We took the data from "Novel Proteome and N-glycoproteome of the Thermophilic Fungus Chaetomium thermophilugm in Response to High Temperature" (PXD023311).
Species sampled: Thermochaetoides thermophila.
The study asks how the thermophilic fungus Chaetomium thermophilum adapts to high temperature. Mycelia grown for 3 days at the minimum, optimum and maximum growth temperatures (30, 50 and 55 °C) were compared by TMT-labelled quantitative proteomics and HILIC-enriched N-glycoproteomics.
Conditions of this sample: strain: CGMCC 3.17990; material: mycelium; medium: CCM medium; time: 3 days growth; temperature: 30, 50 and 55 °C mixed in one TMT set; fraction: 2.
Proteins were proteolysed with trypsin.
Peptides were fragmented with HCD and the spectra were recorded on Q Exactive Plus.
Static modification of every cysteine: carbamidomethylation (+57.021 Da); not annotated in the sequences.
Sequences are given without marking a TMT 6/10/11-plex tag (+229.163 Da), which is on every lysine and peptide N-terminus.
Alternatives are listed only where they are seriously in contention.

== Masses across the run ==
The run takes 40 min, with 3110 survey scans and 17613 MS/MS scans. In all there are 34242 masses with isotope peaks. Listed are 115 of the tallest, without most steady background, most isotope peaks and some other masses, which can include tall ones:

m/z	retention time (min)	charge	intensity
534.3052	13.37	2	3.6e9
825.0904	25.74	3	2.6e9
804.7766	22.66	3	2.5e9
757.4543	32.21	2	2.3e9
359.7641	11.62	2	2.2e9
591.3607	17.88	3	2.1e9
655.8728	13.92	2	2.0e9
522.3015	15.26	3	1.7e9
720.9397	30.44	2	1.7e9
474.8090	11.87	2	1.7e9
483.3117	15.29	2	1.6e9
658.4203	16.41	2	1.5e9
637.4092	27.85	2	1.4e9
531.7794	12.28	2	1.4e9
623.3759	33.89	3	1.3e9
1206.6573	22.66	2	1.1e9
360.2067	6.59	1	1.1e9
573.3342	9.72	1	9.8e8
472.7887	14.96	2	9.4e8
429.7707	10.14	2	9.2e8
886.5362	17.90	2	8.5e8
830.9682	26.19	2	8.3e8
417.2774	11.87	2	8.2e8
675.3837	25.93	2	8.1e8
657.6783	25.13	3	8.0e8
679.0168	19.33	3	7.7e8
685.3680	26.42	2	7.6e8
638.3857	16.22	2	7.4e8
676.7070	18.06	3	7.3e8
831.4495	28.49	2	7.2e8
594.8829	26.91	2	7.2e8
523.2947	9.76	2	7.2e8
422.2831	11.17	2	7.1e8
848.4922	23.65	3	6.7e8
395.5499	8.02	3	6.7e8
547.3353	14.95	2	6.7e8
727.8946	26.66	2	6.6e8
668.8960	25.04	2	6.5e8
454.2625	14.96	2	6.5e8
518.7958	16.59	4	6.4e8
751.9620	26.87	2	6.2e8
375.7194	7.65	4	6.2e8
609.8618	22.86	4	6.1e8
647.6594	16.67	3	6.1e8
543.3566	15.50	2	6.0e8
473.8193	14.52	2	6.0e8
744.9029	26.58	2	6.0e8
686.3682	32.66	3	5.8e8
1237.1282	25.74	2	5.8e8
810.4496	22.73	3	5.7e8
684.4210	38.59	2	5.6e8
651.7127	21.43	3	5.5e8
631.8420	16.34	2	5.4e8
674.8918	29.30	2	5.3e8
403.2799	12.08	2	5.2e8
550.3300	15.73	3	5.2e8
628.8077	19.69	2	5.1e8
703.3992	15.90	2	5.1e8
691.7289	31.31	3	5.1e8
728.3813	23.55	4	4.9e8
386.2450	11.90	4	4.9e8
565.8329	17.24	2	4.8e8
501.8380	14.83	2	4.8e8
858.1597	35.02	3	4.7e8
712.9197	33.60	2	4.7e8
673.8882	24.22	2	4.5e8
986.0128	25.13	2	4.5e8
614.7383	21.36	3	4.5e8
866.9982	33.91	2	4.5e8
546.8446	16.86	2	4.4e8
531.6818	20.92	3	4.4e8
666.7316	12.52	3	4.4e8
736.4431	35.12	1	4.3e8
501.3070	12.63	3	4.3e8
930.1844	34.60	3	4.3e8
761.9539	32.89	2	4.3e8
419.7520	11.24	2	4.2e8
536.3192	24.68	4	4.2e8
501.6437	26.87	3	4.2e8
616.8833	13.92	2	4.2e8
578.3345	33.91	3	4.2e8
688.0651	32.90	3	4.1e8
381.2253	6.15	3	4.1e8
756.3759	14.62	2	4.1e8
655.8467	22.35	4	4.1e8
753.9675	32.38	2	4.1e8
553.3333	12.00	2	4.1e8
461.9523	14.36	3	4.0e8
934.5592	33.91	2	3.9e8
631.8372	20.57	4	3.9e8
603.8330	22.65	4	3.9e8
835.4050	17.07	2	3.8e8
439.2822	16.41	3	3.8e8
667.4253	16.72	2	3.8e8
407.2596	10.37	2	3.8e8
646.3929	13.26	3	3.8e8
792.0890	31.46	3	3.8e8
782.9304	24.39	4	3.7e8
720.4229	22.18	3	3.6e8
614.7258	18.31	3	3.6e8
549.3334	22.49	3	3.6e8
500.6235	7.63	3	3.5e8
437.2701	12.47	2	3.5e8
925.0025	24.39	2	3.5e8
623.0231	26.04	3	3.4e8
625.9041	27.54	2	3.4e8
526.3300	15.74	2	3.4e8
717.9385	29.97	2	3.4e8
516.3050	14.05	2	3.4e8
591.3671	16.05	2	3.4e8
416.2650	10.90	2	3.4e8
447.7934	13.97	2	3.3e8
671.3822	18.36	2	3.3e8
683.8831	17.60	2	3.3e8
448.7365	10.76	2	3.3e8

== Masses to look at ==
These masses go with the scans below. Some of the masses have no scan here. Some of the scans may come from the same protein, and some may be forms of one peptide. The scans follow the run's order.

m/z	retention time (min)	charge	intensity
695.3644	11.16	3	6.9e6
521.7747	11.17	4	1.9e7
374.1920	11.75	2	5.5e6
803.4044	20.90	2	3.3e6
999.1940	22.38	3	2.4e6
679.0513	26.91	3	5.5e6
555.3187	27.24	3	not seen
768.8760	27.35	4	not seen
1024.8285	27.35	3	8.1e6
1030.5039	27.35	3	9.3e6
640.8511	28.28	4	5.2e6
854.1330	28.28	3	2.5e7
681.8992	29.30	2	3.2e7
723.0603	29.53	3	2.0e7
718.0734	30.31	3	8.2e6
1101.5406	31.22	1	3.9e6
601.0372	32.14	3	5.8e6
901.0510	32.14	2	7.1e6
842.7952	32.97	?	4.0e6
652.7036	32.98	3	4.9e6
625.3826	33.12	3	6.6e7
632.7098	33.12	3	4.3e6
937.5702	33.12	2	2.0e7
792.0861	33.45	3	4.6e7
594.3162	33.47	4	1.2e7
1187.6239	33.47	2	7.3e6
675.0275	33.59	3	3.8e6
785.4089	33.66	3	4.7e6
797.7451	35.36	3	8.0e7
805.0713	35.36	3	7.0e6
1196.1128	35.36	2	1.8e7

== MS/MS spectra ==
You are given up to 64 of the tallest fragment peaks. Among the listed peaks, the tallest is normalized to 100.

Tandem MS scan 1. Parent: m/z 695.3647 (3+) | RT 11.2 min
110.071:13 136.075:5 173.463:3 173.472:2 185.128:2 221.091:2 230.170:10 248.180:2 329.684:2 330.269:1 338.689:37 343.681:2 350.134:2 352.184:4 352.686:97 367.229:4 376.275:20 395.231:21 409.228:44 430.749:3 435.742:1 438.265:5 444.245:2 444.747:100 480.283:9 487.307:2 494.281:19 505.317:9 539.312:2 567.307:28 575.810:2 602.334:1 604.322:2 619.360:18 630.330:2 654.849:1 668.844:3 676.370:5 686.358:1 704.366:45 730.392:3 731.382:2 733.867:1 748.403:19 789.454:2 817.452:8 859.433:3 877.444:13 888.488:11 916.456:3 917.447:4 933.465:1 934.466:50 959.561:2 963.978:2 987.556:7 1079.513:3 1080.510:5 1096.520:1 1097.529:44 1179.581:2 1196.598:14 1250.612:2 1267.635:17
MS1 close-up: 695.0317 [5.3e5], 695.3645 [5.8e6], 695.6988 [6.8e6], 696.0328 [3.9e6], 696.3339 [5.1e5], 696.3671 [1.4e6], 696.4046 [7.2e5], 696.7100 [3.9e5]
Assigned peaks:
376.275: y1 +K
505.317: y2 +E
619.360: y3 +N
748.403: y4 +E
877.444: y5 +E
934.466: y6 +G
1097.529: y7 +Y
1196.598: y8 +V
1267.635: y9 +A
859.433: y13^2+
367.229: b1 +H
438.265: b2 +A
567.307: b3 +E
704.366: b4 +H
352.686: b4^2+
817.452: b5 +I
409.228: b5^2+
888.488: b6 +A
444.747: b6^2+
987.556: b7 +V
494.281: b7^2+
575.810: b8^2+ +Y
604.322: b9^2+ +G
668.844: b10^2+ +E
487.307: y2-H2O
602.334: y3-NH3
730.392: y4-H2O
731.382: y4-NH3
916.456: y6-H2O
917.447: y6-NH3
1079.513: y7-H2O
1080.510: y7-NH3
1179.581: y8-NH3
1250.612: y9-NH3
686.358: b4-H2O
343.681: b4-H2O^2+
435.742: b6-H2O^2+
539.312: a3
676.370: a4
789.454: a5
959.561: a7
185.128: int(IA)
221.091: int(YG)
350.134: int(YGE)
110.071: H immonium
136.075: Y immonium
230.170: tag ion
Match: HAEHIAVYGEENEK
Estimated confidence: near certain
Other contenders: none close
Source protein: Glutamine synthetase (CTHT_0003770, G0RZQ2, Chaetomium thermophilum)

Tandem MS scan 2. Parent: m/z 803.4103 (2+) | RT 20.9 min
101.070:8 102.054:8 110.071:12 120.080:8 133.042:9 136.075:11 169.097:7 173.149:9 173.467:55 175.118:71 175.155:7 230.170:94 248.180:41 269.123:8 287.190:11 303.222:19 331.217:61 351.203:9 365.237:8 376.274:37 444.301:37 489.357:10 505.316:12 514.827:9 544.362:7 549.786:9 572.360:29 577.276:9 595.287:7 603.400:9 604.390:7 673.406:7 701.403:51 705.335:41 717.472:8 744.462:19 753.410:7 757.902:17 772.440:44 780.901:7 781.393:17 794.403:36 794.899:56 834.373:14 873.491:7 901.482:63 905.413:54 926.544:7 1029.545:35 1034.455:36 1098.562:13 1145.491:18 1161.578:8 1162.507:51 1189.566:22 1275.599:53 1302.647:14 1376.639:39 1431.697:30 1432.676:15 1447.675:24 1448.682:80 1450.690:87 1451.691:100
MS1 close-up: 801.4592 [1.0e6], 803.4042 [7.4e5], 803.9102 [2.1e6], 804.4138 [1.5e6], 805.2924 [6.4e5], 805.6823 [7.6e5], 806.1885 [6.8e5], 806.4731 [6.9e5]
Assigned peaks:
175.118: y1 +R
577.276: y4 +CLE
705.335: y5 +Q
834.373: y6 +E
905.413: y7 +A
1034.455: y8 +E
1162.507: y9 +Q
1275.599: y10 +I
331.217: b1 +T
444.301: b2 +I
572.360: b3 +Q
701.403: b4 +E
772.440: b5 +A
901.482: b6 +E
1029.545: b7 +Q
1189.566: b8 +C
1302.647: b9 +L
1431.697: b10 +E
1145.491: y9-NH3
303.222: a1
544.362: a3
673.406: a4
873.491: a6
1161.578: a8
794.403: parent-H2O^2+
794.899: parent-NH3^2+
101.070: Q immonium
102.054: E immonium
133.042: C(cam) immonium
230.170: tag ion
Match: TIQEAEQCLER
Estimated confidence: near certain
Other contenders: none close
Source protein: C3H1-type domain-containing protein (CTHT_0062660, G0SE68, Chaetomium thermophilum)

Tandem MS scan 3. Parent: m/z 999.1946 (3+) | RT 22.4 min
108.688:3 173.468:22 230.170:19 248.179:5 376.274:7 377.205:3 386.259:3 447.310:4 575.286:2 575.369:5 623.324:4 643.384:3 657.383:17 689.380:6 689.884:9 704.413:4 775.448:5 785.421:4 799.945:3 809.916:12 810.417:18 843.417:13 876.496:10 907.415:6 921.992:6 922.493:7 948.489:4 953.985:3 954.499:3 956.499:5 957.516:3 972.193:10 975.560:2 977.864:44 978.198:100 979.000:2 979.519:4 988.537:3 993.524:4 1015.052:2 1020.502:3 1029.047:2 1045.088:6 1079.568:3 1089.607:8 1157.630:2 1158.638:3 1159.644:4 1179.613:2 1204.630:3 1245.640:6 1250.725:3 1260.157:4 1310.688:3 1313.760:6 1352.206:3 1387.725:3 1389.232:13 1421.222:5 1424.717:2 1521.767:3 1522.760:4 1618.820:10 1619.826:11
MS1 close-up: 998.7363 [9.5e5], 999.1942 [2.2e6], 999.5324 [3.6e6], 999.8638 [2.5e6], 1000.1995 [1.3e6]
Assigned peaks:
376.274: y1 +K
447.310: y2 +A
575.369: y3 +Q
704.413: y4 +E
775.448: y5 +A
876.496: y6 +T
975.560: y7 +V
1089.607: y8 +N
1204.630: y9 +D
1424.717: y11 +GY
1521.767: y12 +P
1618.820: y13 +P
809.916: y13^2+
988.537: y14^2+ +K
1045.088: y15^2+ +I
377.205: b1 +M(ox)
907.415: b5
1020.502: b6 +I
689.380: b7^2+ +K
953.985: b12^2+
843.417: b5-CH4SO
956.499: b6-CH4SO
1313.760: b7-CH4SO
977.864: parent-CH4SO^3+
993.524: parent-NH3^3+
230.170: tag ion
689.884: b7^2+ isotope
810.417: y13^2+ isotope
978.198: parent-CH4SO^3+ isotope
1522.760: y12 isotope
1619.826: y13 isotope
Match: M(ox)TQWDIKPPGYDNVTAEQAK
Estimated confidence: near certain
Other contenders: none close
Source protein: Splicing factor U2AF subunit (CTHT_0003520, G0RZM8, Chaetomium thermophilum)

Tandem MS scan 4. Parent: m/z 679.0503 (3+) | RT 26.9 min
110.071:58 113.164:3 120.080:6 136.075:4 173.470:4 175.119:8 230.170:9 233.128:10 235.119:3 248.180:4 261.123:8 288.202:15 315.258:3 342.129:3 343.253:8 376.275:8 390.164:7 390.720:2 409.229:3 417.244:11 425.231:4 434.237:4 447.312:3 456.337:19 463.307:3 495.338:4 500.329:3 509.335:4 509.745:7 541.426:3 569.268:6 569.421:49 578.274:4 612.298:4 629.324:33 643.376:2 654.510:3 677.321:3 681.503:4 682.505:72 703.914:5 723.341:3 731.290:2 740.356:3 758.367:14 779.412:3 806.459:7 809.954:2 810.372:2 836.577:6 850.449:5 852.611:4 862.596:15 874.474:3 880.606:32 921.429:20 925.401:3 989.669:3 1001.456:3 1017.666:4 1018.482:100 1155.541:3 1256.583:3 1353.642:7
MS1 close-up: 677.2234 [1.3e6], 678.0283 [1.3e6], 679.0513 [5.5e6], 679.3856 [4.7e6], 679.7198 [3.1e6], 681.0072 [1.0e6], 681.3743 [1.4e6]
Assigned peaks:
175.119: y1 +R
288.202: y2 +I
417.244: y3 +E
629.324: y5 +PD
758.367: y6 +E
921.429: y7 +Y
1018.482: y8 +P
509.745: y8^2+
1155.541: y9 +H
578.274: y9^2+
1256.583: y10 +T
1353.642: y11 +P
677.321: y11^2+
343.253: b1 +L
456.337: b2 +L
569.421: b3 +I
682.505: b4 +I
880.606: b6 +PT
1017.666: b7 +H
509.335: b7^2+
703.914: b10^2+ +PYE
809.954: b12^2+ +PD
874.474: b13^2+ +E
612.298: y5-NH3
740.356: y6-H2O
1001.456: y8-NH3
569.268: y9-H2O^2+
862.596: b6-H2O
500.329: b7-H2O^2+
315.258: a1
541.426: a3
654.510: a4
852.611: a6
989.669: a7
233.128: int(PY-CO)
235.119: int(HP)
261.123: int(PY)
342.129: int(EPD)
390.164: int(PYE)
731.290: int(PYEPDE)
110.071: H immonium
136.075: Y immonium
230.170: tag ion
Match: LLIIPTHPYEPDEIR
Estimated confidence: near certain
Other contenders: none close
Source protein: RuvB-like helicase (CTHT_0006820, G0RYI5, Chaetomium thermophilum)

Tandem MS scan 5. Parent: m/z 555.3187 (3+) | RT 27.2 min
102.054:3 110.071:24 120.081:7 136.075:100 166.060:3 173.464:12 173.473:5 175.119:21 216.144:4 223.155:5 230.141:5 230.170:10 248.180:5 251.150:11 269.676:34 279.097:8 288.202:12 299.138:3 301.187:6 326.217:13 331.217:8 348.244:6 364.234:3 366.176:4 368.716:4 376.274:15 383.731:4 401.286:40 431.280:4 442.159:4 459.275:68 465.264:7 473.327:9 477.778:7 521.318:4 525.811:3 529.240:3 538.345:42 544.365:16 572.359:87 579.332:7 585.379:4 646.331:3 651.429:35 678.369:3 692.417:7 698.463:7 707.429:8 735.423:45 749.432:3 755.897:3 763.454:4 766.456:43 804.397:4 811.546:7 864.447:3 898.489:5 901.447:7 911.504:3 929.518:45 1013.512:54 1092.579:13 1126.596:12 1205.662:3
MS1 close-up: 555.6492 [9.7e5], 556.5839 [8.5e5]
Assigned peaks:
175.119: y1 +R
288.202: y2 +L
401.286: y3 +L
538.345: y4 +H
269.676: y4^2+
651.429: y5 +L
326.217: y5^2+
766.456: y6 +D
383.731: y6^2+
929.518: y7 +Y
465.264: y7^2+
1092.579: y8 +Y
1205.662: y9 +L
331.217: b1 +T
459.275: b2 +Q
572.359: b3 +L
735.423: b4 +Y
898.489: b5 +Y
1013.512: b6 +D
1126.596: b7 +L
521.318: y4-NH3
749.432: y6-NH3
911.504: y7-H2O
431.280: a2
544.365: a3
707.429: a4
223.155: int(LH-CO)
251.150: int(LH)
279.097: int(YD)
364.234: int(LHL)
366.176: int(DLH)
442.159: int(YYD)
529.240: int(YDLH)
110.071: H immonium
136.075: Y immonium
230.170: tag ion
Match: TQLYYDLHLLR
Estimated confidence: near certain
Other contenders: none close
Source protein: Very long-chain fatty acid transport protein (CTHT_0047700, G0SAT4, Chaetomium thermophilum)

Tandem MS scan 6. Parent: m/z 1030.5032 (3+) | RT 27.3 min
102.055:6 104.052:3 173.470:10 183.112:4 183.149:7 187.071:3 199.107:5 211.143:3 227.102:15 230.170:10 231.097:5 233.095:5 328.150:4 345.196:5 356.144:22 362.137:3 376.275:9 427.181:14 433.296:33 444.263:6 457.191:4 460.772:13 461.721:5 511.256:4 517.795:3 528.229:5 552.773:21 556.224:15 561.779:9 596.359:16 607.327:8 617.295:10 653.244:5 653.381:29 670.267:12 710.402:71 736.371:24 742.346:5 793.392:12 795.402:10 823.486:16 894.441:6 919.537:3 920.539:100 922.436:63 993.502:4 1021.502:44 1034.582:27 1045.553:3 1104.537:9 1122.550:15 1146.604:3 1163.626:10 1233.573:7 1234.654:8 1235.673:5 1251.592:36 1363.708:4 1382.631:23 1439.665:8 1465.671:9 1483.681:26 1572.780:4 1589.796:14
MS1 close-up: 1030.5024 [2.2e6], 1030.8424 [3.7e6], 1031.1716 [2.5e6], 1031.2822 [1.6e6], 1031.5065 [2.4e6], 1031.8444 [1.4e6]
Assigned peaks:
376.275: y1 +K
433.296: y2 +G
596.359: y3 +Y
653.381: y4 +G
710.402: y5 +G
823.486: y6 +L
920.539: y7 +P
460.772: y7^2+
1034.582: y8 +N
517.795: y8^2+
1163.626: y9 +E
1234.654: y10 +A
1363.708: y11 +E
345.196: b1 +D
444.263: b2 +V
607.327: b3 +Y
736.371: b4 +E
793.392: b5 +G
922.436: b6 +E
1021.502: b7 +V
1122.550: b8 +T
1251.592: b9 +E
1382.631: b10 +M
1483.681: b11 +T
1146.604: y9-NH3
1104.537: b8-H2O
1233.573: b9-H2O
1465.671: b11-H2O
894.441: a6
993.502: a7
183.149: int(PL-CO)
187.071: int(EG)
211.143: int(PL)
231.097: int(TE)
233.095: int(MT)
362.137: int(TEM)
102.055: E immonium
104.052: M immonium
230.170: tag ion
Match: DVYEGEVTEMTP(ox)EEAENPLGGYGK isolated at M+1
Estimated confidence: likely
Other contenders: DVYEGEVTEM(ox)TPEEAENPLGGYGK isolated at M+1 [long shot]
Same sequence; the site is what is uncertain.
Source protein: RuvB-like helicase (CTHT_0006820, G0RYI5, Chaetomium thermophilum)

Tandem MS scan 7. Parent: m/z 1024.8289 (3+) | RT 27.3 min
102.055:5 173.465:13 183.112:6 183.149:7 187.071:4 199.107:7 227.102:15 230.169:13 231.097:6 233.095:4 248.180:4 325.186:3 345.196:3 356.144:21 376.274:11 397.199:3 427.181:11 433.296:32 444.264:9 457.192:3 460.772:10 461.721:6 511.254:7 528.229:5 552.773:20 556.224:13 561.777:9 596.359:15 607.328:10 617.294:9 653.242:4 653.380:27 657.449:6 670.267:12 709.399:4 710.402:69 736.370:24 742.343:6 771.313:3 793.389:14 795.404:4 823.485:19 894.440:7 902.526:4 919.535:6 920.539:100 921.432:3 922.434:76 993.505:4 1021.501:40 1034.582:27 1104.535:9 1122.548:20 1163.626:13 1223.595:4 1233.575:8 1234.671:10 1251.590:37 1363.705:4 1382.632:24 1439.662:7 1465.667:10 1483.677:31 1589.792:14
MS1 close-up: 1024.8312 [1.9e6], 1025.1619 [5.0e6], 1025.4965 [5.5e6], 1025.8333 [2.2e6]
Assigned peaks:
376.274: y1 +K
433.296: y2 +G
596.359: y3 +Y
653.380: y4 +G
710.402: y5 +G
823.485: y6 +L
920.539: y7 +P
460.772: y7^2+
1034.582: y8 +N
1163.626: y9 +E
1363.705: y11 +EA
1589.792: y13 +PE
795.404: y13^2+
1233.575: y21^2+
345.196: b1 +D
444.264: b2 +V
607.328: b3 +Y
736.370: b4 +E
793.389: b5 +G
922.434: b6 +E
1021.501: b7 +V
1122.548: b8 +T
1251.590: b9 +E
1382.632: b10 +M
1483.677: b11 +T
1104.535: b8-H2O
1465.667: b11-H2O
894.440: a6
993.505: a7
1223.595: a9
187.071: int(EG)
199.107: int(TP)
227.102: int(PE)
231.097: int(TE)
233.095: int(MT)
325.186: int(NPL)
356.144: int(PEE)
427.181: int(PEEA)
457.192: int(TPEE)
556.224: int(PEEAE)
670.267: int(PEEAEN)
102.055: E immonium
230.169: tag ion
Match: DVYEGEVTEMTPEEAENPLGGYGK
Estimated confidence: near certain
Other contenders: none close
Source protein: RuvB-like helicase (CTHT_0006820, G0RYI5, Chaetomium thermophilum)

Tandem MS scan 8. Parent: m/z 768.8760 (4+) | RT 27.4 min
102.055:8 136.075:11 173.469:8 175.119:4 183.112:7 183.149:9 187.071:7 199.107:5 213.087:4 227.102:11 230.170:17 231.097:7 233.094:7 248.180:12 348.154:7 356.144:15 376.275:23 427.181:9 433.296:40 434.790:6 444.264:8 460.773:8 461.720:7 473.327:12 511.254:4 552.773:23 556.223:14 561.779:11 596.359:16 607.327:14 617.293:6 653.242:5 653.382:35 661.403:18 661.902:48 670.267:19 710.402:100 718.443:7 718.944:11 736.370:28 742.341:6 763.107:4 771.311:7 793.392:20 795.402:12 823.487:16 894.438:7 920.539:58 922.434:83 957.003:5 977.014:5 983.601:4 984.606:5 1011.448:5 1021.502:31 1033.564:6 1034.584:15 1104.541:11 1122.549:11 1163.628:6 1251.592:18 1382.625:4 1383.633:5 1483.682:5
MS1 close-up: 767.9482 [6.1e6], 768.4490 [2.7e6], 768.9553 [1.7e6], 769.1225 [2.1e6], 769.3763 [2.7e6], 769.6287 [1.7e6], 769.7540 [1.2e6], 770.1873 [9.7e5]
The same neutral mass as scan 7, at another charge and at about the same time. The peaks in common include that scan's y4, y5, y6, y7, y7^2+, y8, y9 and y13^2+.
Assigned peaks:
376.275: y1 +K
433.296: y2 +G
596.359: y3 +Y
653.382: y4 +G
710.402: y5 +G
823.487: y6 +L
920.539: y7 +P
460.773: y7^2+
1034.584: y8 +N
1163.628: y9 +E
795.402: y13^2+
617.293: y21^4+
444.264: b2 +DV
607.327: b3 +Y
736.370: b4 +E
793.392: b5 +G
922.434: b6 +E
1021.502: b7 +V
1122.549: b8 +T
1251.592: b9 +E
1382.625: b10 +M
1483.682: b11 +T
1104.541: b8-H2O
894.438: a6
187.071: int(EG)
199.107: int(TP)
213.087: int(TE-H2O)
227.102: int(PE)
231.097: int(TE)
233.094: int(MT)
356.144: int(PEE)
427.181: int(PEEA)
556.223: int(PEEAE)
670.267: int(PEEAEN)
102.055: E immonium
136.075: Y immonium
230.170: tag ion
1383.633: b10 isotope
Match: DVYEGEVTEMTPEEAENPLGGYGK
Estimated confidence: near certain
Other contenders: none close
Source protein: RuvB-like helicase (CTHT_0006820, G0RYI5, Chaetomium thermophilum)

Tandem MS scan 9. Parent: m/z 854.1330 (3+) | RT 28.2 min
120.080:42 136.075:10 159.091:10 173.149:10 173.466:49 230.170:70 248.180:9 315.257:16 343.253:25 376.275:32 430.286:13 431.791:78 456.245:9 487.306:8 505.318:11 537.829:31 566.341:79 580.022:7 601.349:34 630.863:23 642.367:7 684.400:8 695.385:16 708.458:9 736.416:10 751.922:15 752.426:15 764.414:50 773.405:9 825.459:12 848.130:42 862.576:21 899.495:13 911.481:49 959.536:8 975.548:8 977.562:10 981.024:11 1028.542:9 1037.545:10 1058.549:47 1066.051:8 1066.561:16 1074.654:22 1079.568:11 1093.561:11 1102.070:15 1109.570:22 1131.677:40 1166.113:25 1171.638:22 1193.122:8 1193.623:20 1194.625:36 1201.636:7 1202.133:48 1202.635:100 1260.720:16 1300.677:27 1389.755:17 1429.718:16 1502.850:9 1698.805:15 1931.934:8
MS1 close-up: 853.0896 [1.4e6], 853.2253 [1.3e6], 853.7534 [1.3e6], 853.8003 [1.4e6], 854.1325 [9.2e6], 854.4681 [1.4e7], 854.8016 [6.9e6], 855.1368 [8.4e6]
Assigned peaks:
376.275: y1 +K
505.318: y2 +E
862.576: y3 +K
431.791: y3^2+
1074.654: y5 +PD
537.829: y5^2+
1131.677: y6 +G
566.341: y6^2+
1260.720: y7 +E
630.863: y7^2+
1389.755: y8 +E
695.385: y8^2+
1502.850: y9 +L
751.922: y9^2+
825.459: y10^2+ +F
1037.545: y13^2+ +NYF
1066.051: y14^2+ +G
1109.570: y15^2+ +S
343.253: b1 +L
430.286: b2 +S
487.306: b3 +G
601.349: b4 +N
764.414: b5 +Y
911.481: b6 +F
1058.549: b7 +F
1171.638: b8 +L
1300.677: b9 +E
1429.718: b10 +E
1698.805: b13 +GPD
1028.542: b14^2+ +K
315.257: a1
736.416: a5
848.130: parent-H2O^3+
120.080: F immonium
136.075: Y immonium
230.170: tag ion
752.426: y9^2+ isotope
1066.561: y14^2+ isotope
Match: LSGNYFFLEEGPDKEK
Estimated confidence: near certain
Other contenders: none close
Source protein: Translation initiation factor RLI1 (RLI1, G0SEV9, Chaetomium thermophilum)

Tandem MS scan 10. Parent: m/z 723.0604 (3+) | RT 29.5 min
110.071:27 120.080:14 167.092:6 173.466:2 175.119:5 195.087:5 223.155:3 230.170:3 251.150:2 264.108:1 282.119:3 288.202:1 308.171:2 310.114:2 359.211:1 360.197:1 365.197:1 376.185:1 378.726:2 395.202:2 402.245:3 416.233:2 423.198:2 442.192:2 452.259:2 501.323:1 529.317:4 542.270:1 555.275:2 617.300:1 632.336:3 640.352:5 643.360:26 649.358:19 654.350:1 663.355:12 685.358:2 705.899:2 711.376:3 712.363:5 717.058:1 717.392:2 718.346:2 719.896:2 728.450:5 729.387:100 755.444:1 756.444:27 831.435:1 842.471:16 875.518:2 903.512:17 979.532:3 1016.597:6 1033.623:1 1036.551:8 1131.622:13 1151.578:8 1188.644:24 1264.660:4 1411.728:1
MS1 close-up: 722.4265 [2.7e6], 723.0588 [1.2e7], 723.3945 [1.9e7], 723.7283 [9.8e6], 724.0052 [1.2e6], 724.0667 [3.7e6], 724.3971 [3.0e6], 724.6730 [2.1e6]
Assigned peaks:
175.119: y1 +R
288.202: y2 +L
402.245: y3 +N
632.336: y5 +TE
729.387: y6 +P
365.197: y6^2+
842.471: y7 +I
979.532: y8 +H
1036.551: y9 +G
1151.578: y10 +D
1264.660: y11 +L
1411.728: y12 +F
359.211: b1 +E
416.233: b2 +G
529.317: b3 +I
643.360: b4 +N
756.444: b5 +I
903.512: b6 +F
1016.597: b7 +L
1131.622: b8 +D
1188.644: b9 +G
663.355: b10^2+ +H
719.896: b11^2+ +I
711.376: y6-H2O
712.363: y6-NH3
654.350: b10-H2O^2+
501.323: a3
728.450: a5
875.518: a6
717.058: parent-H2O^3+
167.092: int(GH-CO)
195.087: int(GH)
223.155: int(HI-CO)
251.150: int(HI)
308.171: int(GHI)
310.114: int(DGH)
376.185: int(FLD)
423.198: int(LDGH)
442.192: int(PTEN)
555.275: int(PTENL)
110.071: H immonium
120.080: F immonium
230.170: tag ion
717.392: parent-H2O^3+ isotope
Match: EGINIFLDGHIPTENLR
Estimated confidence: near certain
Other contenders: none close
Source protein: Translation initiation factor RLI1 (RLI1, G0SEV9, Chaetomium thermophilum)

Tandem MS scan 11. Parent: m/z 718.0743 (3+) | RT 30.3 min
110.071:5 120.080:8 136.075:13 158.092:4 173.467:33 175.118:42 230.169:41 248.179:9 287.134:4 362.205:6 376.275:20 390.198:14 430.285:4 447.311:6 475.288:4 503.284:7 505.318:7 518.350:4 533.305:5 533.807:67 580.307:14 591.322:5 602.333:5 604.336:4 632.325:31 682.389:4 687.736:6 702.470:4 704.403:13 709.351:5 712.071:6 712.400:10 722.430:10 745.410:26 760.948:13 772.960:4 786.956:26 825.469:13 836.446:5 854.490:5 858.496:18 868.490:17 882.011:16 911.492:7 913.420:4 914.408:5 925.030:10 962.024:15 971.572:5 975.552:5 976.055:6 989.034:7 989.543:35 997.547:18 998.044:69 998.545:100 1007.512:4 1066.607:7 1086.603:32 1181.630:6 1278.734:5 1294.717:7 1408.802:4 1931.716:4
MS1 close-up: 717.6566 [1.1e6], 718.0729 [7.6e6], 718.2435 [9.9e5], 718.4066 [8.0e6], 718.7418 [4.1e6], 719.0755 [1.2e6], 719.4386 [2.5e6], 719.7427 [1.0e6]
Assigned peaks:
175.118: y1 +R
580.307: y4 +YLE
709.351: y5 +E
1066.607: y6 +K
533.807: y6^2+
1181.630: y7 +D
591.322: y7^2+
1294.717: y8 +L
704.403: y9^2+ +L
760.948: y10^2+ +I
825.469: y11^2+ +E
882.011: y12^2+ +I
390.198: b1 +C
503.284: b2 +I
632.325: b3 +E
745.410: b4 +I
858.496: b5 +L
971.572: b6 +L
1086.603: b7 +D
722.430: b8^2+ +K
786.956: b9^2+ +E
868.490: b10^2+ +Y
925.030: b11^2+ +L
989.543: b12^2+ +E
158.092: y1-NH3
287.134: y2-NH3
362.205: a1
475.288: a2
604.336: a3
712.071: parent-H2O^3+
712.400: parent-NH3^3+
602.333: int(DKE)
136.075: Y immonium
230.169: tag ion
Match: CIEILLDKEYLER
Estimated confidence: near certain
Other contenders: none close
Source protein: Cullin-1 (CTHT_0039150, G0S3W8, Chaetomium thermophilum)

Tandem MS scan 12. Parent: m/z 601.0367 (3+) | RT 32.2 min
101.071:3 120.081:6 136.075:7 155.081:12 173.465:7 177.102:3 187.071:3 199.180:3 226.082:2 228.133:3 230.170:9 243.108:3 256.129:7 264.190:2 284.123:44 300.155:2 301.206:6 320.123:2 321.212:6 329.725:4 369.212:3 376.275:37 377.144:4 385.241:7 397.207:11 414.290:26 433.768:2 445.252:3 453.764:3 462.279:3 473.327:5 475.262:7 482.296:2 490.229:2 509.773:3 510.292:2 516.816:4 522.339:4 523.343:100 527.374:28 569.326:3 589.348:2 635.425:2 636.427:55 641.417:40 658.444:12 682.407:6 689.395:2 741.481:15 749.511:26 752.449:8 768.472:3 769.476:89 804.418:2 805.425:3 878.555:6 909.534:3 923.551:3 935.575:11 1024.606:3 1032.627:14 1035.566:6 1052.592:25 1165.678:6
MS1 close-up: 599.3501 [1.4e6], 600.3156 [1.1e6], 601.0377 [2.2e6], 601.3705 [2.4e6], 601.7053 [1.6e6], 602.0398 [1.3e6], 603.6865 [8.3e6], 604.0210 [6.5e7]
Assigned peaks:
376.275: y1 +K
523.343: y2 +F
636.427: y3 +L
749.511: y4 +L
878.555: y5 +E
935.575: y6 +G
1032.627: y7 +P
516.816: y7^2+
301.206: b1 +A
414.290: b2 +L
527.374: b3 +L
641.417: b4 +N
769.476: b5 +Q
923.551: b7 +PG
1052.592: b8 +E
1165.678: b9 +L
752.449: b5-NH3
1035.566: b8-NH3
741.481: a5
155.081: int(PG)
187.071: int(GE)
228.133: int(LN)
243.108: int(NQ)
284.123: int(PGE)
300.155: int(GEL)
397.207: int(PGEL)
510.292: int(PGELL)
101.071: Q immonium
120.081: F immonium
230.170: tag ion
Match: ALLNQPGELLFK
Estimated confidence: near certain
Other contenders: none close
Source protein: Very long-chain fatty acid transport protein (CTHT_0047700, G0SAT4, Chaetomium thermophilum)

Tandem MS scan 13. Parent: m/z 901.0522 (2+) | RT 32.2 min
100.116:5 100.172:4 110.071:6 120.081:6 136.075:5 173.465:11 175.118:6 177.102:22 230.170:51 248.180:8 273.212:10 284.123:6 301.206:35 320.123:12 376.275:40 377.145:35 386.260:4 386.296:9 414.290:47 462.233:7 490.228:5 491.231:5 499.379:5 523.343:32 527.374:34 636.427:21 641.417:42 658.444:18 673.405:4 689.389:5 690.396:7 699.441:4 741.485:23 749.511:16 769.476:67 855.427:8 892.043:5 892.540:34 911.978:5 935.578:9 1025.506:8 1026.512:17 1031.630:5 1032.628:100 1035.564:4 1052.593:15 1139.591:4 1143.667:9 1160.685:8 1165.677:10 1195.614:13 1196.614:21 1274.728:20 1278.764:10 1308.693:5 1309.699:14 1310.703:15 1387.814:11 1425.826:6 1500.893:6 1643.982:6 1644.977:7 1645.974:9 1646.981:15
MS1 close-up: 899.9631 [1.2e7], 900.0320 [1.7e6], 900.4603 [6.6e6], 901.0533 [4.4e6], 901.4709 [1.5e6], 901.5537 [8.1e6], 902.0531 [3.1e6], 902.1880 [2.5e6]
The same neutral mass as scan 12, at another charge and at about the same time. The peaks in common include that scan's b8, b9, y1, y2, y3, y4, y6 and y7.
Assigned peaks:
376.275: y1 +K
523.343: y2 +F
636.427: y3 +L
749.511: y4 +L
935.578: y6 +GE
1032.628: y7 +P
1160.685: y8 +Q
1274.728: y9 +N
1387.814: y10 +L
1500.893: y11 +L
301.206: b1 +A
414.290: b2 +L
527.374: b3 +L
641.417: b4 +N
769.476: b5 +Q
1052.593: b8 +PGE
1165.677: b9 +L
1278.764: b10 +L
1425.826: b11 +F
1143.667: y8-NH3
1035.564: b8-NH3
273.212: a1
386.296: a2
499.379: a3
741.485: a5
892.043: parent-H2O^2+
892.540: parent-NH3^2+
284.123: int(PGE)
120.081: F immonium
230.170: tag ion
Match: ALLNQPGELLFK
Estimated confidence: near certain
Other contenders: none close
Source protein: Very long-chain fatty acid transport protein (CTHT_0047700, G0SAT4, Chaetomium thermophilum)

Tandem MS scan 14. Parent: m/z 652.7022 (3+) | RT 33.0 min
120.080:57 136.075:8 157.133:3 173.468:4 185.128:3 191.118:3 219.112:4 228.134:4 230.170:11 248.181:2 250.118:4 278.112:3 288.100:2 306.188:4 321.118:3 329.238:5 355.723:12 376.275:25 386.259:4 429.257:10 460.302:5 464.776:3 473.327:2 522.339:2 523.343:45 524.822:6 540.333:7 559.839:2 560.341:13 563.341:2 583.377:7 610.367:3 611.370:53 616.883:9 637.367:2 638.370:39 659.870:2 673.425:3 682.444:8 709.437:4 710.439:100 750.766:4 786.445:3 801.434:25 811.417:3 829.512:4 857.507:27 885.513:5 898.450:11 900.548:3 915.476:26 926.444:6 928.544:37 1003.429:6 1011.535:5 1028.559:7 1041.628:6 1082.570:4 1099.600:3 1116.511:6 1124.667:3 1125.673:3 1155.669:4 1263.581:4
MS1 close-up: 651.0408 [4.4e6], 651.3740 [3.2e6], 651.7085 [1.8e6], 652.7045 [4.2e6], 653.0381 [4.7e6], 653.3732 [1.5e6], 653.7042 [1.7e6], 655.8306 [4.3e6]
Assigned peaks:
376.275: y1 +K
523.343: y2 +F
638.370: y3 +D
801.434: y4 +Y
915.476: y5 +N
1028.559: y6 +L
1099.600: y7 +A
329.238: b1 +V
386.259: b2 +G
540.333: b4 +PG
611.370: b5 +A
710.439: b6 +V
857.507: b7 +F
928.544: b8 +A
1041.628: b9 +L
1155.669: b10 +N
898.450: y5-NH3
1011.535: y6-NH3
1082.570: y7-NH3
583.377: a5
682.444: a6
829.512: a7
900.548: a8
157.133: int(AL-CO)
185.128: int(AL)
191.118: int(FA-CO)
219.112: int(FA)
228.134: int(LN)
250.118: int(NY-CO)
278.112: int(NY)
120.080: F immonium
136.075: Y immonium
230.170: tag ion
Match: VGPGAVFALNYDFK
Estimated confidence: near certain
Other contenders: none close
Source protein: Cullin-1 (CTHT_0039150, G0S3W8, Chaetomium thermophilum)

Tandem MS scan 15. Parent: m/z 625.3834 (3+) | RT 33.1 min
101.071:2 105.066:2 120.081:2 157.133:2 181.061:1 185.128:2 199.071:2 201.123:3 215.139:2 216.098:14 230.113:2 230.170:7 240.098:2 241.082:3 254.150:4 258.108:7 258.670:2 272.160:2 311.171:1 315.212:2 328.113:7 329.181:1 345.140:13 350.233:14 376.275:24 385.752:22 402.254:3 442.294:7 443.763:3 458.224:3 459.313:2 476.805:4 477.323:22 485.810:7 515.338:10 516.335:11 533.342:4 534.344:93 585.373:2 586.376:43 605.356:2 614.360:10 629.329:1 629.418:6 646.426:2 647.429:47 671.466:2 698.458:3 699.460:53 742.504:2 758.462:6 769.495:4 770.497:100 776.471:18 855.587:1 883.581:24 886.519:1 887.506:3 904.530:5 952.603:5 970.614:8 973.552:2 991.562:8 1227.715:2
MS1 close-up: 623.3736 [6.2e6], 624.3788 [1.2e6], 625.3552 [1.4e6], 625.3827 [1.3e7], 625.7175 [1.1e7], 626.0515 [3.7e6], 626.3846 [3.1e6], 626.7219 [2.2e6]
Assigned peaks:
376.275: y1 +K
477.323: y2 +T
534.344: y3 +G
647.429: y4 +L
776.471: y5 +E
904.530: y6 +Q
991.562: y7 +S
402.254: b2 +TA
515.338: b3 +L
586.376: b4 +A
699.460: b5 +L
770.497: b6 +A
883.581: b7 +I
970.614: b8 +S
1227.715: b10 +QE
459.313: y2-H2O
516.335: y3-H2O
258.670: y3-H2O^2+
629.418: y4-H2O
315.212: y4-H2O^2+
758.462: y5-H2O
886.519: y6-H2O
887.506: y6-NH3
443.763: y6-H2O^2+
973.552: y7-H2O
952.603: b8-H2O
671.466: a5
742.504: a6
855.587: a7
157.133: int(AL-CO)
185.128: int(AL)
201.123: int(IS)
216.098: int(SQ)
230.113: int(QE-CO)
240.098: int(QE-H2O)
254.150: int(AIS-H2O)
258.108: int(QE)
272.160: int(AIS)
311.171: int(ISQ-H2O)
329.181: int(ISQ)
345.140: int(SQE)
458.224: int(ISQE)
101.071: Q immonium
230.170: tag ion
Match: TALALAISQELGTK
Estimated confidence: near certain
Other contenders: none close
Source protein: RuvB-like helicase (CTHT_0006820, G0RYI5, Chaetomium thermophilum)

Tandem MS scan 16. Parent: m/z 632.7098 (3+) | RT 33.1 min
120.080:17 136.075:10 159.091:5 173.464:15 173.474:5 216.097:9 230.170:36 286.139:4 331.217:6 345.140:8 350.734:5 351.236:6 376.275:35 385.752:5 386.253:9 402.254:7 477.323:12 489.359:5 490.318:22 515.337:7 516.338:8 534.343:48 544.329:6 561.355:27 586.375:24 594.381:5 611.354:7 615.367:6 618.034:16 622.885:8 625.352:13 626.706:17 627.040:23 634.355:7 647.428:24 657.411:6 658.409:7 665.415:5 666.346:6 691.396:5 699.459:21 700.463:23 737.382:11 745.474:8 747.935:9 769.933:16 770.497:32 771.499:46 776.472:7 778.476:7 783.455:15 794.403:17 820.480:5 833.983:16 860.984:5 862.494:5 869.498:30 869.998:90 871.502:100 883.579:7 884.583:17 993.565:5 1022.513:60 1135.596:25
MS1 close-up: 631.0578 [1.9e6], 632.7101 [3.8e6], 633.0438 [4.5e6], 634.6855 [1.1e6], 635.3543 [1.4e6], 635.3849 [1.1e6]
Against scan 15, this peptide measures about 21.98 Da heavier. The peaks in common include that scan's b4, b5, b6, b7, y1, y2, y3 and y4.
Assigned peaks:
376.275: y1 +K
477.323: y2 +T
534.343: y3 +G
647.428: y4 +L
691.396: y11^2+
747.935: y12^2+ +L
783.455: y13^2+ +A
331.217: b1 +T
402.254: b2 +A
515.337: b3 +L
586.375: b4 +A
699.459: b5 +L
770.497: b6 +A
883.579: b7 +I
516.338: y3-H2O
626.706: parent-H2O^3+
627.040: parent-NH3^3+
230.170: tag ion
Match: TALALAISQELGTK with a sodium ion in place of a proton (+21.982 Da) (unlocalised)
Estimated confidence: very likely
Other contenders: none close
Source protein: RuvB-like helicase (CTHT_0006820, G0RYI5, Chaetomium thermophilum)

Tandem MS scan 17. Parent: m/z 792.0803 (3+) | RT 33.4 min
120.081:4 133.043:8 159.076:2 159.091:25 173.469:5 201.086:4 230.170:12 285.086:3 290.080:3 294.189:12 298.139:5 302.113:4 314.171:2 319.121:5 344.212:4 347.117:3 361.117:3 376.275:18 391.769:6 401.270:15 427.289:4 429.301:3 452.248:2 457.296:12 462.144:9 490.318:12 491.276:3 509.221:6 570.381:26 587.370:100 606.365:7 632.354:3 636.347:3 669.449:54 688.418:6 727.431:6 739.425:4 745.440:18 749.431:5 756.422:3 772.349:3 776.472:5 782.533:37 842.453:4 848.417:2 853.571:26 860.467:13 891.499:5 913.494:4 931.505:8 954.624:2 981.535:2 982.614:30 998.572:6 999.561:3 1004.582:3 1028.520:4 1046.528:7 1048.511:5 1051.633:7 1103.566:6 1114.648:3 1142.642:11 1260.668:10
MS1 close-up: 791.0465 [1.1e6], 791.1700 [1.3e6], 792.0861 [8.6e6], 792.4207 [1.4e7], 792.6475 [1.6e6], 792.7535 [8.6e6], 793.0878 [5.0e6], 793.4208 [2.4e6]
Assigned peaks:
376.275: y1 +K
490.318: y2 +N
587.370: y3 +P
294.189: y3^2+
688.418: y4 +T
745.440: y5 +G
860.467: y6 +D
931.505: y7 +A
1046.528: y8 +D
344.212: b1 +N
457.296: b2 +I
570.381: b3 +L
669.449: b4 +V
782.533: b5 +L
853.571: b6 +A
982.614: b7 +E
1142.642: b8 +C
727.431: y5-H2O
842.453: y6-H2O
913.494: y7-H2O
1028.520: y8-H2O
429.301: a2
1114.648: a8
159.076: int(GT)
201.086: int(AE)
290.080: int(EC)
302.113: int(WD)
314.171: int(LAE)
319.121: int(CW-CO)
347.117: int(CW)
361.117: int(AEC)
462.144: int(CWD)
133.043: C(cam) immonium
159.091: W immonium
230.170: tag ion
Match: NILVLAECWDADGTPNK
Estimated confidence: very likely
Other contenders: none close
Source protein: Glutamine synthetase (CTHT_0003770, G0RZQ2, Chaetomium thermophilum)

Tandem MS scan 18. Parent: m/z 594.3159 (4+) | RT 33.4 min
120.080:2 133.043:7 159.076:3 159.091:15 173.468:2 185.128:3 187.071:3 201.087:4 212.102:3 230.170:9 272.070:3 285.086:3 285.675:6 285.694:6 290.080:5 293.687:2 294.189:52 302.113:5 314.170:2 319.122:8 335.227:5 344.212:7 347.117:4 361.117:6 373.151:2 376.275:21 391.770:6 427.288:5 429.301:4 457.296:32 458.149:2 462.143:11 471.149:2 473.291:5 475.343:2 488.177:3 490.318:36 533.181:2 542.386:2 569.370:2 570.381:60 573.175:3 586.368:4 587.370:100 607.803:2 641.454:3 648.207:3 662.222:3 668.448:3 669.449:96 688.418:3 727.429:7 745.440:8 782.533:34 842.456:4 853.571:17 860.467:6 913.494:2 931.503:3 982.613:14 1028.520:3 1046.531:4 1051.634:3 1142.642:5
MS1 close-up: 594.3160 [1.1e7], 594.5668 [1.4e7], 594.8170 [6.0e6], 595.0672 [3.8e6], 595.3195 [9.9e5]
The same neutral mass as scan 17, at another charge and at about the same time. The peaks in common include that scan's y2, y3, y3^2+, y4, y5, y6, y7 and y8.
Assigned peaks:
376.275: y1 +K
490.318: y2 +N
587.370: y3 +P
294.189: y3^2+
688.418: y4 +T
745.440: y5 +G
860.467: y6 +D
931.503: y7 +A
1046.531: y8 +D
344.212: b1 +N
457.296: b2 +I
570.381: b3 +L
669.449: b4 +V
782.533: b5 +L
853.571: b6 +A
982.613: b7 +E
1142.642: b8 +C
473.291: y2-NH3
285.675: y3-NH3^2+
727.429: y5-H2O
842.456: y6-H2O
913.494: y7-H2O
1028.520: y8-H2O
607.803: y9-H2O^2+
429.301: a2
542.386: a3
641.454: a4
159.076: int(GT)
185.128: int(LA)
187.071: int(DA)
201.087: int(AE)
212.102: int(PN)
272.070: int(EC-H2O)
290.080: int(EC)
302.113: int(WD)
314.170: int(LAE)
319.122: int(CW-CO)
347.117: int(CW)
361.117: int(AEC)
373.151: int(WDA)
462.143: int(CWD)
488.177: int(WDAD)
533.181: int(CWDA)
133.043: C(cam) immonium
159.091: W immonium
230.170: tag ion
Match: NILVLAECWDADGTPNK
Estimated confidence: near certain
Other contenders: none close
Source protein: Glutamine synthetase (CTHT_0003770, G0RZQ2, Chaetomium thermophilum)

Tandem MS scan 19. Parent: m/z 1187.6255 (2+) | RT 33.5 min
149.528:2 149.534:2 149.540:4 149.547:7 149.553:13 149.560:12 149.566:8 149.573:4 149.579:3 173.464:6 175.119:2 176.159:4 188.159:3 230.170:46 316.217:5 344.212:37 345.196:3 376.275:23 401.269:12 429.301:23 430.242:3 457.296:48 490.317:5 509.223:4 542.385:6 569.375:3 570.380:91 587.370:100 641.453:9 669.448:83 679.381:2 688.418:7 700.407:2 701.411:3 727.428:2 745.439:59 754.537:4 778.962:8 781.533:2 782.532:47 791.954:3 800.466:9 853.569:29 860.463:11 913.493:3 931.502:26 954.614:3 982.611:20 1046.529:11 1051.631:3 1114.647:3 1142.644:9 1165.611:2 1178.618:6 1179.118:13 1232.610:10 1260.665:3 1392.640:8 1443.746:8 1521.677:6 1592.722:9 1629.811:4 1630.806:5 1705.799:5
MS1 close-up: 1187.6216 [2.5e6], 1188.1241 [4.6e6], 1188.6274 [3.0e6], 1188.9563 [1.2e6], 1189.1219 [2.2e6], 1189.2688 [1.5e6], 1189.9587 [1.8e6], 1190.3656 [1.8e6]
The same neutral mass as scan 18, in a different charge state and at about the same time. Recurring here: that scan's y1, y2, y3, y4, y5, y6, y7 and y8.
Assigned peaks:
376.275: y1 +K
490.317: y2 +N
587.370: y3 +P
688.418: y4 +T
745.439: y5 +G
860.463: y6 +D
931.502: y7 +A
1046.529: y8 +D
1232.610: y9 +W
1392.640: y10 +C
1521.677: y11 +E
1592.722: y12 +A
1705.799: y13 +L
344.212: b1 +N
457.296: b2 +I
570.380: b3 +L
669.448: b4 +V
782.532: b5 +L
853.569: b6 +A
982.611: b7 +E
1142.644: b8 +C
1443.746: b10 +WD
1629.811: b12 +AD
727.428: y5-H2O
913.493: y7-H2O
316.217: a1
429.301: a2
542.385: a3
641.453: a4
754.537: a5
954.614: a7
1114.647: a8
1178.618: parent-H2O^2+
1179.118: parent-NH3^2+
230.170: tag ion
1630.806: b12 isotope
Match: NILVLAECWDADGTPNK
Estimated confidence: near certain
Other contenders: none close
Source protein: Glutamine synthetase (CTHT_0003770, G0RZQ2, Chaetomium thermophilum)

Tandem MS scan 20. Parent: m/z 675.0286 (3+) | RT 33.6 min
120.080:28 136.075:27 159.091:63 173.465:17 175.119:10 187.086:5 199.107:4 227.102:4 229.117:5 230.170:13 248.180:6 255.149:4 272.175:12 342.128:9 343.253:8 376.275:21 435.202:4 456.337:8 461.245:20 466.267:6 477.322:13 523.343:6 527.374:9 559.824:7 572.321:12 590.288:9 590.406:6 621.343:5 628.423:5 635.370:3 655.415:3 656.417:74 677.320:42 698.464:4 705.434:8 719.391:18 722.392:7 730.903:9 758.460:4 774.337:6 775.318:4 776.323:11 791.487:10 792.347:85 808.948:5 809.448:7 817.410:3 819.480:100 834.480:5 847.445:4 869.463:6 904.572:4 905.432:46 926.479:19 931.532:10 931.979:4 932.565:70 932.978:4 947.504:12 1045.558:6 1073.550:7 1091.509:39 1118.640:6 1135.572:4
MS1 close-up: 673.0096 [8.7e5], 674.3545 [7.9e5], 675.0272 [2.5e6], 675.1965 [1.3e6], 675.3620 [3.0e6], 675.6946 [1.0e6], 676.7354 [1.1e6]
Assigned peaks:
175.119: y1 +R
461.245: y4 +GQT
590.288: y5 +E
677.320: y6 +S
792.347: y7 +D
905.432: y8 +I
1091.509: y9 +W
343.253: b1 +I
456.337: b2 +I
527.374: b3 +A
656.417: b4 +E
819.480: b5 +Y
932.565: b6 +I
1118.640: b7 +W
774.337: y7-H2O
775.318: y7-NH3
628.423: a4
791.487: a5
904.572: a6
229.117: int(ID)
136.075: Y immonium
159.091: W immonium
230.170: tag ion
Match: IIAEYIWIDSEGQTR
Estimated confidence: near certain
Other contenders: none close
Source protein: Glutamine synthetase (CTHT_0003770, G0RZQ2, Chaetomium thermophilum)

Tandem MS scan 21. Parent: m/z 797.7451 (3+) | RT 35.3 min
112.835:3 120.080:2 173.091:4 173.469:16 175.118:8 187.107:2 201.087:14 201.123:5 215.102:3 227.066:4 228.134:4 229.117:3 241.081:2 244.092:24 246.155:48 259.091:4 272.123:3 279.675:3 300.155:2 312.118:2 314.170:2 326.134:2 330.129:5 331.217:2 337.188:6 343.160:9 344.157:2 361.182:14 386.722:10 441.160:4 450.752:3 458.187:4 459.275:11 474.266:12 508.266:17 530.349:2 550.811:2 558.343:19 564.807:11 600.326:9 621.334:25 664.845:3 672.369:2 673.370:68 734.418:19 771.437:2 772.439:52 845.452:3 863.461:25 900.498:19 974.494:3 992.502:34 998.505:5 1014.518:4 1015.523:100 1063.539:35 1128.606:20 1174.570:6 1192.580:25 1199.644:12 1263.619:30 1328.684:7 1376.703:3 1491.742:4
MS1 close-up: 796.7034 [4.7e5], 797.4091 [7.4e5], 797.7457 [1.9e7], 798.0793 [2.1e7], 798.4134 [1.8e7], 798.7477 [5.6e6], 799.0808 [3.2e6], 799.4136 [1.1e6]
Assigned peaks:
175.118: y1 +R
246.155: y2 +A
361.182: y3 +D
474.266: y4 +L
621.334: y5 +F
734.418: y6 +L
863.461: y7 +E
992.502: y8 +E
1063.539: y9 +A
1192.580: y10 +E
1263.619: y11 +A
1376.703: y12 +I
331.217: b1 +T
459.275: b2 +Q
558.343: b3 +V
673.370: b4 +D
772.439: b5 +V
900.498: b6 +Q
1015.523: b7 +D
1128.606: b8 +I
1199.644: b9 +A
1328.684: b10 +E
344.157: y3-NH3
845.452: y7-H2O
974.494: y8-H2O
1174.570: y10-H2O
998.505: b7-NH3
530.349: a3
173.091: int(AE-CO)
187.107: int(VD-CO)
201.087: int(AE)
201.123: int(DI-CO)
215.102: int(VD)
228.134: int(QV)
229.117: int(DI)
241.081: int(EE-H2O)
244.092: int(QD)
259.091: int(EE)
272.123: int(AEA)
300.155: int(DIA)
312.118: int(EAE-H2O)
314.170: int(VDV)
330.129: int(EAE)
343.160: int(QVD)
458.187: int(DVQD)
120.080: F immonium
Match: TQVDVQDIAEAEELFLDAR
Estimated confidence: near certain
Other contenders: none close
Source protein: RuvB-like helicase (CTHT_0006820, G0RYI5, Chaetomium thermophilum)

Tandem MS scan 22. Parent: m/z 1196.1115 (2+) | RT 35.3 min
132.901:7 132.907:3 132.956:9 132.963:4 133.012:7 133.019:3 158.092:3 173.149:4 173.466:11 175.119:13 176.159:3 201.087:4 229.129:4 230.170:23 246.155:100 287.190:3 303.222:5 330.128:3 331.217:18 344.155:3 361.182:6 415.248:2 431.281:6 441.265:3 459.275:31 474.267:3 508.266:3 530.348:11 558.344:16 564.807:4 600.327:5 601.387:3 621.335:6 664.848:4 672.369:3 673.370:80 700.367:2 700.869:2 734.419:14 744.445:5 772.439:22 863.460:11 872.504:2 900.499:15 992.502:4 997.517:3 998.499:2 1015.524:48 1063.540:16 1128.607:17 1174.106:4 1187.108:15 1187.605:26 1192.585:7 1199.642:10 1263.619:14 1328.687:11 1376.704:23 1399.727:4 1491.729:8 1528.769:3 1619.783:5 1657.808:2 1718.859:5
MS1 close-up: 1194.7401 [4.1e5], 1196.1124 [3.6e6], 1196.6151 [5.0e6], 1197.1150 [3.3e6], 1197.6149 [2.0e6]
Same neutral mass as scan 21, in a different charge state and at about the same time. Shared peaks include that scan's y5, y6, y7, y8, y9, y10, y11 and y12.
Assigned peaks:
175.119: y1 +R
246.155: y2 +A
361.182: y3 +D
474.267: y4 +L
621.335: y5 +F
734.419: y6 +L
863.460: y7 +E
992.502: y8 +E
1063.540: y9 +A
1192.585: y10 +E
1263.619: y11 +A
1376.704: y12 +I
1491.729: y13 +D
1619.783: y14 +Q
1718.859: y15 +V
331.217: b1 +T
459.275: b2 +Q
558.344: b3 +V
673.370: b4 +D
772.439: b5 +V
900.499: b6 +Q
1015.524: b7 +D
1128.607: b8 +I
1199.642: b9 +A
1328.687: b10 +E
1399.727: b11 +A
1528.769: b12 +E
1657.808: b13 +E
158.092: y1-NH3
229.129: y2-NH3
344.155: y3-NH3
441.265: b2-H2O
997.517: b7-H2O
998.499: b7-NH3
303.222: a1
431.281: a2
530.348: a3
744.445: a5
872.504: a6
1187.108: parent-H2O^2+
1187.605: parent-NH3^2+
201.087: int(AE)
330.128: int(EAE)
230.170: tag ion
Match: TQVDVQDIAEAEELFLDAR
Estimated confidence: near certain
Other contenders: none close
Source protein: RuvB-like helicase (CTHT_0006820, G0RYI5, Chaetomium thermophilum)

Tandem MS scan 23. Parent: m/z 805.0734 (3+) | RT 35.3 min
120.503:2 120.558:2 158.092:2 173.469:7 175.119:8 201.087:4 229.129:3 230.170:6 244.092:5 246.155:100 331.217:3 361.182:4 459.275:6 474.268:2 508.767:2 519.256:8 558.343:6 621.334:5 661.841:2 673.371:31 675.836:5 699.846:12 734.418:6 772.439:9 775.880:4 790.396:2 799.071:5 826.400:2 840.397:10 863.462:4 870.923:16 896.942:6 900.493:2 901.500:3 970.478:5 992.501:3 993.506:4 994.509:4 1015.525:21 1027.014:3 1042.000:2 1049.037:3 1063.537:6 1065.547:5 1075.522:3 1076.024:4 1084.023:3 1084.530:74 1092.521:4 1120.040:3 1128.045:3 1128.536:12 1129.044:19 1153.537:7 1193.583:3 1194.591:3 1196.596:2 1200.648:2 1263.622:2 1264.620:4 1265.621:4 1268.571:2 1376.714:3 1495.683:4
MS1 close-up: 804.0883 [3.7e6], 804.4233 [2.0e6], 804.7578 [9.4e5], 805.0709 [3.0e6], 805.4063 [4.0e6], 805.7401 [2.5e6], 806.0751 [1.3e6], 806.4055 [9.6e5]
Against scan 21, this peptide measures about 21.98 Da heavier. The peaks in common include scan 21's y2, y3, y4, y5, y6, y7, y8 and y9.
Assigned peaks:
175.119: y1 +R
246.155: y2 +A
361.182: y3 +D
474.268: y4 +L
621.334: y5 +F
734.418: y6 +L
863.462: y7 +E
992.501: y8 +E
1063.537: y9 +A
699.846: y12^2+ +IAE(na)
870.923: y15^2+ +VQD
1042.000: y18^2+ +QVD
331.217: b1 +T
459.275: b2 +Q
558.343: b3 +V
673.371: b4 +D
772.439: b5 +V
900.493: b6 +Q
1015.525: b7 +D
158.092: y1-NH3
229.129: y2-NH3
1268.571: y11-NH3
799.071: parent-H2O^3+
201.087: int(AE)
244.092: int(QD)
230.170: tag ion
Match: TQVDVQDIAEAEELFLDAR with a sodium ion in place of a proton (+21.982 Da); the site is not settled
Estimated confidence: very likely
Other contenders: none close
Source protein: RuvB-like helicase (CTHT_0006820, G0RYI5, Chaetomium thermophilum)

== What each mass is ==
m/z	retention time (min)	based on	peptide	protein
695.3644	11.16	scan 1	HAEHIAVYGEENEK	Glutamine synthetase (G0RZQ2)
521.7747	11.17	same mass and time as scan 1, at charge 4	HAEHIAVYGEENEK	Glutamine synthetase (G0RZQ2)
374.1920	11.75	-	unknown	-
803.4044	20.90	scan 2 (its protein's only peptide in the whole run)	TIQEAEQCLER	C3H1-type domain-containing protein (G0SE68) (rests on one peptide)
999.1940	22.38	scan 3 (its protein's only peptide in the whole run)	M(ox)TQWDIKPPGYDNVTAEQAK	Splicing factor U2AF subunit (G0RZM8) (rests on one peptide)
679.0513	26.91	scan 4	LLIIPTHPYEPDEIR	RuvB-like helicase (G0RYI5)
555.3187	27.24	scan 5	TQLYYDLHLLR	Very long-chain fatty acid transport protein (G0SAT4)
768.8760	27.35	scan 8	DVYEGEVTEMTPEEAENPLGGYGK	RuvB-like helicase (G0RYI5)
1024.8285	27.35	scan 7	DVYEGEVTEMTPEEAENPLGGYGK	RuvB-like helicase (G0RYI5)
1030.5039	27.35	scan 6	DVYEGEVTEMTP(ox)EEAENPLGGYGK isolated at M+1 (site uncertain)	RuvB-like helicase (G0RYI5)
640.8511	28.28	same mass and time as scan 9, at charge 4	LSGNYFFLEEGPDKEK	RLI1
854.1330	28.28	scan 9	LSGNYFFLEEGPDKEK	RLI1
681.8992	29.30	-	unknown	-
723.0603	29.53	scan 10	EGINIFLDGHIPTENLR	RLI1
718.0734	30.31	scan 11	CIEILLDKEYLER	Cullin-1 (G0S3W8)
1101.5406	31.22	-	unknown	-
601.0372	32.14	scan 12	ALLNQPGELLFK	Very long-chain fatty acid transport protein (G0SAT4)
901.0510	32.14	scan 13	ALLNQPGELLFK	Very long-chain fatty acid transport protein (G0SAT4)
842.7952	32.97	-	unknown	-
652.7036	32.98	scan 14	VGPGAVFALNYDFK	Cullin-1 (G0S3W8)
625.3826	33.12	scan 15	TALALAISQELGTK	RuvB-like helicase (G0RYI5)
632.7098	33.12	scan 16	TALALAISQELGTK plus a sodium ion in place of a proton (+21.982 Da), site not determined	RuvB-like helicase (G0RYI5)
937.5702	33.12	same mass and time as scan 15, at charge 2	TALALAISQELGTK	RuvB-like helicase (G0RYI5)
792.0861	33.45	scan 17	NILVLAECWDADGTPNK	Glutamine synthetase (G0RZQ2)
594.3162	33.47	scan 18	NILVLAECWDADGTPNK	Glutamine synthetase (G0RZQ2)
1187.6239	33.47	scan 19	NILVLAECWDADGTPNK	Glutamine synthetase (G0RZQ2)
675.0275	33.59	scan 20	IIAEYIWIDSEGQTR	Glutamine synthetase (G0RZQ2)
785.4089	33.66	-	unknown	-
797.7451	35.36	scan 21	TQVDVQDIAEAEELFLDAR	RuvB-like helicase (G0RYI5)
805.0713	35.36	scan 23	TQVDVQDIAEAEELFLDAR plus a sodium ion in place of a proton (+21.982 Da), site not determined	RuvB-like helicase (G0RYI5)
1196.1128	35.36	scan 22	TQVDVQDIAEAEELFLDAR	RuvB-like helicase (G0RYI5)

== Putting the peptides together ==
- Scans 1, 17, 18, 19 and 20: 3 peptides of Glutamine synthetase (CTHT_0003770, G0RZQ2, Chaetomium thermophilum). These scans cover residues 25-39, 94-110 and 282-295 of its 360 residues.
- Scans 4, 6, 7, 8, 15, 16, 21, 22 and 23: 4 peptides of RuvB-like helicase (CTHT_0006820, G0RYI5, Chaetomium thermophilum). These scans cover residues 78-91, 130-153, 359-373 and 424-442 of its 462 residues.
- Scans 5, 12 and 13: 2 peptides of Very long-chain fatty acid transport protein (CTHT_0047700, G0SAT4, Chaetomium thermophilum). These scans cover residues 24-34 and 423-434 of its 642 residues.
- Scans 9 and 10: 2 peptides of Translation initiation factor RLI1 (RLI1, G0SEV9, Chaetomium thermophilum). These scans cover residues 310-326 and 593-608 of its 611 residues.
- Scans 11 and 14: 2 peptides of Cullin-1 (CTHT_0039150, G0S3W8, Chaetomium thermophilum). These scans cover residues 654-667 and 743-755 of its 765 residues.